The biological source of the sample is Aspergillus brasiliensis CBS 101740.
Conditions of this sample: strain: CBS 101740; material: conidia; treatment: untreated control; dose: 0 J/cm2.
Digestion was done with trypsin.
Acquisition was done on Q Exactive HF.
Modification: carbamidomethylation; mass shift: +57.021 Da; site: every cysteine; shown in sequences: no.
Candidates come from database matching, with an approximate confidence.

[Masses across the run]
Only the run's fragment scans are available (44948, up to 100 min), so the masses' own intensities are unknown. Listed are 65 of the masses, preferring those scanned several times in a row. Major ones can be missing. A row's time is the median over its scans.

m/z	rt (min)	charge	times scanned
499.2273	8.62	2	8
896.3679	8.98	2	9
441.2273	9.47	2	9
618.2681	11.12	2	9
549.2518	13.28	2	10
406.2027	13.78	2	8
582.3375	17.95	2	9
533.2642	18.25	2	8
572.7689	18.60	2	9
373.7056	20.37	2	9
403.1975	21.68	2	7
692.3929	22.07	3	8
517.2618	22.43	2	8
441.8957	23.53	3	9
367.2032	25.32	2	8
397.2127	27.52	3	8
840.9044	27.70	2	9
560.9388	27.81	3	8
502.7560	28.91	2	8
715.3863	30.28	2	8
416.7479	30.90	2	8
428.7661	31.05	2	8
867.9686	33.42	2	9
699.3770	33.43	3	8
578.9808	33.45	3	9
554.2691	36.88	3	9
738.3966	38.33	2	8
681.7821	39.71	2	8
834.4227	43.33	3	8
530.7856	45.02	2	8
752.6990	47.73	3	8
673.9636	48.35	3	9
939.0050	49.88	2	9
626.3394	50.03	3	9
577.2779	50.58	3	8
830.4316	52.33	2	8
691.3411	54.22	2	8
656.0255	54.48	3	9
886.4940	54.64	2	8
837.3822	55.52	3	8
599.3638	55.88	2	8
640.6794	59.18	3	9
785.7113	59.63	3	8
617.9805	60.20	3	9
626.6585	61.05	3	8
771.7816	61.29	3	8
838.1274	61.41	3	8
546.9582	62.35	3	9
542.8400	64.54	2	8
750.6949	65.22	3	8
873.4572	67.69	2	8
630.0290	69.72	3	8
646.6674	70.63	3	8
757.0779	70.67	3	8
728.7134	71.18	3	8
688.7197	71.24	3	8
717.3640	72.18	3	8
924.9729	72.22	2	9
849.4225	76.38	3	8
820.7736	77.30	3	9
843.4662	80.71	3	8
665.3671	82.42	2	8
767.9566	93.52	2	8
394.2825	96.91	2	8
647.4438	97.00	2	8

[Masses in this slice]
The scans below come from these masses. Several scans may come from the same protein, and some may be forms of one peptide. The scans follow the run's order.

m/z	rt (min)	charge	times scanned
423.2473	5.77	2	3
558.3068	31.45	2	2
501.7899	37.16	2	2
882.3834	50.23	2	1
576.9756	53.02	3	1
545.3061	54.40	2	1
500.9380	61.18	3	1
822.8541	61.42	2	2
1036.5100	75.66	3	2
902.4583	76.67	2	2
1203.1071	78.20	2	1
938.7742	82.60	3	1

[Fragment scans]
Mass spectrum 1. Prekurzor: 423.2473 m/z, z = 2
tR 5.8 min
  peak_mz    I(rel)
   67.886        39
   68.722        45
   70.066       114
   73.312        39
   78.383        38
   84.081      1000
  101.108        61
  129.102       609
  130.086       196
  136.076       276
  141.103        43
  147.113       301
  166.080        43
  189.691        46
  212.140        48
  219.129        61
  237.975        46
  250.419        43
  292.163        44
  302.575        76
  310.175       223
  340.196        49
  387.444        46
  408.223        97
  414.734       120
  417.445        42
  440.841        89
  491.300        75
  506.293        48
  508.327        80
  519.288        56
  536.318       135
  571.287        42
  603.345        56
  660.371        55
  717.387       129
Fragment annotation: 147.11 [y1+] | 310.18 [y2+] | 506.29 [y4+] | 603.35 [y5+] | 660.37 [y6+] | 717.39 [y7+] | 340.20 [b4+] | 219.13 [b5++] | 536.32 [b6+] | 129.10 [y1-H2O+] | 130.09 [y1-NH3+] | 292.16 [y2-H2O+] | 519.29 [b6-NH3+] | 101.11 [a1+] | 414.73 [p-NH3++] | 70.07 [immonium P] | 84.08 [immonium K-NH3] | 136.08 [immonium Y]
Likeliest peptide: KGGPPVYK
How sure: confident, 99%
Other contenders: -
Source protein: alcohol dehydrogenase (ASPBRDRAFT_58052, A0A1L9UAX2)

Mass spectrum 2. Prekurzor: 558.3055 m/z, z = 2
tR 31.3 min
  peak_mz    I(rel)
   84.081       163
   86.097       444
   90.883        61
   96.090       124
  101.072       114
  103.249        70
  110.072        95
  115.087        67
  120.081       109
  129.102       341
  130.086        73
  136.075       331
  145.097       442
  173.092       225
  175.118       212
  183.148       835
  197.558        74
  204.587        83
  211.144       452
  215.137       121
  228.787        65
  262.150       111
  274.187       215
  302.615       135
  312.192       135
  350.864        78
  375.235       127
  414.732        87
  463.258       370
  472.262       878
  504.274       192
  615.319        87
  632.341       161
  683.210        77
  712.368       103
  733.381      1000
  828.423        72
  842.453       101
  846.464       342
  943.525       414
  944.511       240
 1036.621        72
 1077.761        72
Fragment annotation: 175.12 [y1+] | 262.15 [y2+] | 375.24 [y3+] | 504.27 [y4+] | 632.34 [y5+] | 733.38 [y6+] | 846.46 [y7+] | 943.53 [y8+] | 472.26 [y8++] | 173.09 [b2+] | 414.73 [y7-H2O++] | 463.26 [y8-H2O++] | 145.10 [a2+] | 183.15 [internal-PL-CO] | 211.14 [internal-PL] | 215.14 [internal-LT] | 312.19 [internal-PLT] | 86.10 [immonium L/I] | 101.07 [immonium Q]
Likeliest peptide: TAPLTQELSR
How sure: confident, 99%
Other contenders: -
Source protein: Dolichyl-phosphate-mannose--protein mannosyltransferase (ASPBRDRAFT_673745, A0A1L9UN27)

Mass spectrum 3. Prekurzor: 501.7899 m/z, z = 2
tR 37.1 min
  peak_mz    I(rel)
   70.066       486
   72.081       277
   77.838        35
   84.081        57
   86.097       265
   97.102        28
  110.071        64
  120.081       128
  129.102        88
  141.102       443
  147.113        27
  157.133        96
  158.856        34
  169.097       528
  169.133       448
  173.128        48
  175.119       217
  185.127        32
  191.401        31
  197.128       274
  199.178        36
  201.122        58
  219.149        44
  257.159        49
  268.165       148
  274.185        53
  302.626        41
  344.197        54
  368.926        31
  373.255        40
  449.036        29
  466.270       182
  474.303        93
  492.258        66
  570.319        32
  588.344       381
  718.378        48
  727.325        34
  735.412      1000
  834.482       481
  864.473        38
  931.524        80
Fragment annotation: 175.12 [y1+] | 274.19 [y2+] | 373.26 [y3+] | 474.30 [y4+] | 588.34 [y5+] | 735.41 [y6+] | 834.48 [y7+] | 931.52 [y8+] | 466.27 [y8++] | 169.10 [b2+] | 268.17 [b3+] | 257.16 [y2-NH3+] | 141.10 [a2+] | 169.13 [internal-PV-CO] | 173.13 [internal-TV-CO] | 197.13 [internal-PV] | 201.12 [internal-TV] | 344.20 [internal-PVF] | 70.07 [immonium P] | 72.08 [immonium V] | 120.08 [immonium F]
Likeliest peptide: APVFNTVVR
How sure: confident, 99%
Other contenders: -
Source protein: alcohol dehydrogenase (ASPBRDRAFT_58052, A0A1L9UAX2)

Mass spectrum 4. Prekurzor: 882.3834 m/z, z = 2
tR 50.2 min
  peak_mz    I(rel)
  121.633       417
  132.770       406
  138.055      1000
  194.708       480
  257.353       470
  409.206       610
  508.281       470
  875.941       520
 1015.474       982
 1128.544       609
Fragment annotation: 409.21 [y3+] | 508.28 [y4+] | 1015.47 [y9+] | 1128.54 [y10+]
Likeliest peptide: AM(ox)CEQLGSEAYVDFK
How sure: fairly confident, 90%
Other contenders: -
Source protein: alcohol dehydrogenase (ASPBRDRAFT_58052, A0A1L9UAX2)

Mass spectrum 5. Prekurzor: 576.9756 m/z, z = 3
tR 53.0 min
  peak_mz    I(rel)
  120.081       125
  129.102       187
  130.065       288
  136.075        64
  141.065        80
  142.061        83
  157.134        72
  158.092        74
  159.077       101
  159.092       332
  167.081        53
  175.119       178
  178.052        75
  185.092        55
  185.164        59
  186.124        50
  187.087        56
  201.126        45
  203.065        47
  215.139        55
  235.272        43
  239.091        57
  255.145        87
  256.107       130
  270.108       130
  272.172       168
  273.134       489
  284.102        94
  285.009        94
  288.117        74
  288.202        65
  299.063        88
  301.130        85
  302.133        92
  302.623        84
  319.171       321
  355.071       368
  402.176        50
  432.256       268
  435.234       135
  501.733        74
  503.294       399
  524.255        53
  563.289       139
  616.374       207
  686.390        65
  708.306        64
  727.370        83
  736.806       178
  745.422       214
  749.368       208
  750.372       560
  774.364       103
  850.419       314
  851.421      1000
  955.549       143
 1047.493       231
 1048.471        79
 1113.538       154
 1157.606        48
Fragment annotation: 175.12 [y1+] | 319.17 [y3+] | 432.26 [y4+] | 503.29 [y5+] | 616.37 [y6+] | 745.42 [y7+] | 955.55 [y9+] | 1157.61 [y11+] | 159.08 [b2+] | 288.12 [b3+] | 774.36 [b8+] | 1113.54 [b11+] | 158.09 [y1-NH3+] | 141.07 [b2-H2O+] | 270.11 [b3-H2O+]
Likeliest peptide: GTEVGKDSPLEIALGSR
How sure: confident, 99%
Other contenders: -
Source protein: Dolichyl-phosphate-mannose--protein mannosyltransferase (ASPBRDRAFT_673745, A0A1L9UN27)
Probable co-eluting peptide: NWTWQYPR, charge 2, m/z 575.78; its peaks: 272.17 [y2+] | 301.13 [b2+] | 402.18 [b3+] | 435.23 [y3+] | 563.29 [y4+] | 749.37 [y5+] | 850.42 [y6+]

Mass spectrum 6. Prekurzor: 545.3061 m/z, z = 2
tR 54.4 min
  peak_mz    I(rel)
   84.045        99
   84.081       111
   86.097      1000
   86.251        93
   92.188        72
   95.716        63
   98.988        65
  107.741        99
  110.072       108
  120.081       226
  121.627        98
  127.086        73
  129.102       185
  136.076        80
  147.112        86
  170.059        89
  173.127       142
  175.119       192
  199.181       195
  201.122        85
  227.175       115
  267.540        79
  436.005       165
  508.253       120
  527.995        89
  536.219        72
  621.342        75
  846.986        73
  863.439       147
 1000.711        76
Fragment annotation: 175.12 [y1+] | 508.25 [y4+] | 621.34 [y5+] | 863.44 [y7+] | 227.18 [b2+] | 199.18 [a2+] | 84.05 [immonium E-H2O] | 86.10 [immonium L/I] | 120.08 [immonium F]
Likeliest peptide: ILNQLFGER
How sure: confident, 98%
Other contenders: -
Source protein: Sulfite reductase [NADPH] subunit beta (ASPBRDRAFT_78793, A0A1L9U588)

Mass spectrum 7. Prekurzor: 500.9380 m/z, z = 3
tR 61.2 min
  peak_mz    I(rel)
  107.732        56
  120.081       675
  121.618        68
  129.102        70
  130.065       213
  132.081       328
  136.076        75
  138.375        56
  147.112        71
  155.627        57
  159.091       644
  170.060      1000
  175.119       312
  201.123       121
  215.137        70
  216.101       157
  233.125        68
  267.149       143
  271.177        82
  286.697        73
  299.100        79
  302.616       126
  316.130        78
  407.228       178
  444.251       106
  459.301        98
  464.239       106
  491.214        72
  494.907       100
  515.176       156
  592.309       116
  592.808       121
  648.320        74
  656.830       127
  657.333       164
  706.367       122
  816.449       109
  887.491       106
Fragment annotation: 175.12 [y1+] | 459.30 [y4+] | 286.70 [y5++] | 816.45 [y7+] | 887.49 [y8+] | 444.25 [y8++]
Likeliest peptide: SGLQDIADELGVKR
How sure: fairly confident, 90%
Other contenders: -
Source protein: poly(A)-specific ribonuclease (ASPBRDRAFT_33190, A0A1L9UAF4)

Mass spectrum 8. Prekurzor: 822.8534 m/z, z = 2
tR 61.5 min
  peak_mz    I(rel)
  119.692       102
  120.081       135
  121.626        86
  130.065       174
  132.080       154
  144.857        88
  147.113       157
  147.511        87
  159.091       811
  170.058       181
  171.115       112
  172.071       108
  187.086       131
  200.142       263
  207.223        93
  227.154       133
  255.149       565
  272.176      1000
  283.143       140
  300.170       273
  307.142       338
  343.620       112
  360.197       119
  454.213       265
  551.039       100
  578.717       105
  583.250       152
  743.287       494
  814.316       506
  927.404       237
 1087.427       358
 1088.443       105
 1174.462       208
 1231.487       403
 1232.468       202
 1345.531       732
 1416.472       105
Fragment annotation: 147.11 [y1+] | 307.14 [y2+] | 454.21 [y3+] | 583.25 [y4+] | 743.29 [y5+] | 814.32 [y6+] | 927.40 [y7+] | 1087.43 [y8+] | 1174.46 [y9+] | 1231.49 [y10+] | 1345.53 [y11+] | 300.17 [b2+] | 272.18 [a2+] | 172.07 [internal-NG] | 120.08 [immonium F] | 159.09 [immonium W]
Likeliest peptide: WLNGSCLACEFCK
How sure: confident, 99%
Other contenders: -
Source protein: alcohol dehydrogenase (ASPBRDRAFT_58052, A0A1L9UAX2)

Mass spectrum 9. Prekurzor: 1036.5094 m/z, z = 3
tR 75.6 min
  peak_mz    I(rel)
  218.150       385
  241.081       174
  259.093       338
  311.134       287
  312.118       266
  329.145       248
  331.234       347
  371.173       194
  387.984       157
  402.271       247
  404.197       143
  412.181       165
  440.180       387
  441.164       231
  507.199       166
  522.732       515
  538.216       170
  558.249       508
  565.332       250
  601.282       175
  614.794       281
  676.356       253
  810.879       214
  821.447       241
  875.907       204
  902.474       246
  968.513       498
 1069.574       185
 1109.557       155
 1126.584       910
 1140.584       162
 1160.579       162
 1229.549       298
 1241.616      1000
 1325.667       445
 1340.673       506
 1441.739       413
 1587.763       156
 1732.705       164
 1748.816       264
Fragment annotation: 218.15 [y2+] | 331.23 [y3+] | 402.27 [y4+] | 565.33 [y5+] | 821.45 [y7+] | 968.51 [y8+] | 1069.57 [y9+] | 1126.58 [y10+] | 1241.62 [y11+] | 1340.67 [y12+] | 1441.74 [y13+] | 1748.82 [y16+] | 1140.58 [y21++] | 1325.67 [y24++] | 329.15 [b3+] | 676.36 [y6-NH3+] | 1109.56 [y10-NH3+] | 1587.76 [y14-NH3+] | 311.13 [b3-H2O+] | 312.12 [b3-NH3+] | 440.18 [b4-H2O+] | 441.16 [b4-NH3+] | 538.22 [b5-NH3+] | 522.73 [b9-H2O++] | 558.25 [b10-H2O++] | 1229.55 [b11-NH3+] | 614.79 [b11-H2O++] | 875.91 [b16-NH3++] | 241.08 [internal-EE-H2O] | 259.09 [internal-EE] | 371.17 [internal-PLC]
Likeliest peptide: QAEEPLCPHALLSGYTVDGTFQQYAIAK
How sure: confident, 99%
Other contenders: -
Source protein: alcohol dehydrogenase (ASPBRDRAFT_58052, A0A1L9UAX2)

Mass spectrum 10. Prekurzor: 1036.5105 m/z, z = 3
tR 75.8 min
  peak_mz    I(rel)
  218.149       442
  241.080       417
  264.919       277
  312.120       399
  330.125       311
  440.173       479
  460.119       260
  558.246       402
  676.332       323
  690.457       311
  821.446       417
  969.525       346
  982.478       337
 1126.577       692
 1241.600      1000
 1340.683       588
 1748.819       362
Same precursor as scan 9 and at about the same time. Recurring here: that scan's y2+, y7+, y10+, y11+, y12+ and y16+.
Fragment annotation: 218.15 [y2+] | 821.45 [y7+] | 1126.58 [y10+] | 1241.60 [y11+] | 1340.68 [y12+] | 1748.82 [y16+] | 312.12 [b3-NH3+] | 440.17 [b4-H2O+] | 558.25 [b10-H2O++] | 982.48 [b18-H2O++] | 330.13 [internal-AEE]
Likeliest peptide: QAEEPLCPHALLSGYTVDGTFQQYAIAK
How sure: tentative, 60%
Other contenders: -
Source protein: alcohol dehydrogenase (ASPBRDRAFT_58052, A0A1L9UAX2), if the peptide is right

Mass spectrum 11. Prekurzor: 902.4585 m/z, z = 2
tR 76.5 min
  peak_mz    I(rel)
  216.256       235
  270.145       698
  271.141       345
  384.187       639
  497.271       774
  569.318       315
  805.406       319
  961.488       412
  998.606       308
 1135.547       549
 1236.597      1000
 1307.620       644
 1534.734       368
Fragment annotation: 805.41 [y7+] | 961.49 [y9+] | 1135.55 [y11+] | 1236.60 [y12+] | 1307.62 [y13+] | 270.15 [b3+] | 384.19 [b4+] | 497.27 [b5+] | 271.14 [internal-GVN]
Likeliest peptide: (ac)-AGVNLATSSGVDLSSEVR
How sure: fairly confident, 90%
Other contenders: -
Source protein: Dolichyl-phosphate-mannose--protein mannosyltransferase (ASPBRDRAFT_673745, A0A1L9UN27)

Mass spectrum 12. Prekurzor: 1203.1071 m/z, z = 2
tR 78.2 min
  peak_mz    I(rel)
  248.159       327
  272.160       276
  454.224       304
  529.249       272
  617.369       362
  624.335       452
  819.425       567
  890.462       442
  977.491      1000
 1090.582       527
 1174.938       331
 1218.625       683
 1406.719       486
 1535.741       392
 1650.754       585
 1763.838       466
Fragment annotation: 248.16 [y2+] | 617.37 [y5+] | 819.43 [y7+] | 890.46 [y8+] | 977.49 [y9+] | 1090.58 [y10+] | 1218.63 [y12+] | 1406.72 [y14+] | 1535.74 [y15+] | 1650.75 [y16+] | 1763.84 [y17+] | 272.16 [b3+] | 454.22 [b5-H2O+] | 624.34 [b7-H2O+]
Likeliest peptide: GTIAEGLLDESTGAISASDQQLTK
How sure: confident, 99%
Other contenders: -
Source protein: Sulfite reductase [NADPH] subunit beta (ASPBRDRAFT_78793, A0A1L9U588)

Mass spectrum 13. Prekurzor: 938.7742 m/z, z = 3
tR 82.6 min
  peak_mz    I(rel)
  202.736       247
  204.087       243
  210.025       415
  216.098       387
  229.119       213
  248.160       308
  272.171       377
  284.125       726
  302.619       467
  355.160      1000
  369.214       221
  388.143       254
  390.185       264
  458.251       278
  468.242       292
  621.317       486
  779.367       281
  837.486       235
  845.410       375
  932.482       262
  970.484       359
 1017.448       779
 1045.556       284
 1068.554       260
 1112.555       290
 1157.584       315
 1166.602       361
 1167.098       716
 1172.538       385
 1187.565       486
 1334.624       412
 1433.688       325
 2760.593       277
Fragment annotation: 272.17 [y2+] | 458.25 [y3+] | 621.32 [y4+] | 845.41 [y6+] | 1017.45 [y8+] | 1187.57 [y10+] | 1334.62 [y11+] | 1433.69 [y12+] | 216.10 [b2+] | 388.14 [b4+]
Likeliest peptide: NTGDLDLSSIN(deam)YSVFGLGDSHYWPR
How sure: tentative, 45%
Other contenders: NTGDLDLSSINYSVFGLGDSHYWPR with an M+1 precursor, tentative, 45%
A deamidated peptide is hard to tell from a heavier isotope of the unmodified one.
Source protein: Sulfite reductase [NADPH] subunit beta (ASPBRDRAFT_78793, A0A1L9U588)

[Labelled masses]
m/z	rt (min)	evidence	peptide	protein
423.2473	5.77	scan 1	KGGPPVYK	alcohol dehydrogenase (A0A1L9UAX2)
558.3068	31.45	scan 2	TAPLTQELSR	Dolichyl-phosphate-mannose--protein mannosyltransferase (A0A1L9UN27)
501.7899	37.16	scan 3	APVFNTVVR	alcohol dehydrogenase (A0A1L9UAX2)
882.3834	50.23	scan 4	AM(ox)CEQLGSEAYVDFK	alcohol dehydrogenase (A0A1L9UAX2)
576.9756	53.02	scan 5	GTEVGKDSPLEIALGSR	Dolichyl-phosphate-mannose--protein mannosyltransferase (A0A1L9UN27)
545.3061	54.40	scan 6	ILNQLFGER	Sulfite reductase [NADPH] subunit beta (A0A1L9U588)
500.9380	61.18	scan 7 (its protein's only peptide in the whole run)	SGLQDIADELGVKR	poly(A)-specific ribonuclease (A0A1L9UAF4) (rests on one peptide)
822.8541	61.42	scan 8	WLNGSCLACEFCK	alcohol dehydrogenase (A0A1L9UAX2)
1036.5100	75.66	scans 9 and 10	QAEEPLCPHALLSGYTVDGTFQQYAIAK	alcohol dehydrogenase (A0A1L9UAX2)
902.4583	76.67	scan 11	(ac)-AGVNLATSSGVDLSSEVR	Dolichyl-phosphate-mannose--protein mannosyltransferase (A0A1L9UN27)
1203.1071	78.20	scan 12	GTIAEGLLDESTGAISASDQQLTK	Sulfite reductase [NADPH] subunit beta (A0A1L9U588)
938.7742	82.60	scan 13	NTGDLDLSSIN(deam)YSVFGLGDSHYWPR (uncertain)	Sulfite reductase [NADPH] subunit beta (A0A1L9U588)

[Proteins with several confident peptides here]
- Scans 1, 3, 4, 8 and 9: 5 peptides of alcohol dehydrogenase (ASPBRDRAFT_58052, A0A1L9UAX2). These scans cover residues 15-22, 93-133, 209-223 and 281-289 of its 350 residues. Scan 10 may belong here too.
- Scans 2, 5 and 11: 3 peptides of Dolichyl-phosphate-mannose--protein mannosyltransferase (ASPBRDRAFT_673745, A0A1L9UN27). These scans cover residues 2-19, 22-31 and 327-343 of its 741 residues.
- Scans 6, 12 and 13: 3 peptides of Sulfite reductase [NADPH] subunit beta (ASPBRDRAFT_78793, A0A1L9U588). These scans cover residues 461-469, 855-879 and 963-986 of its 1527 residues.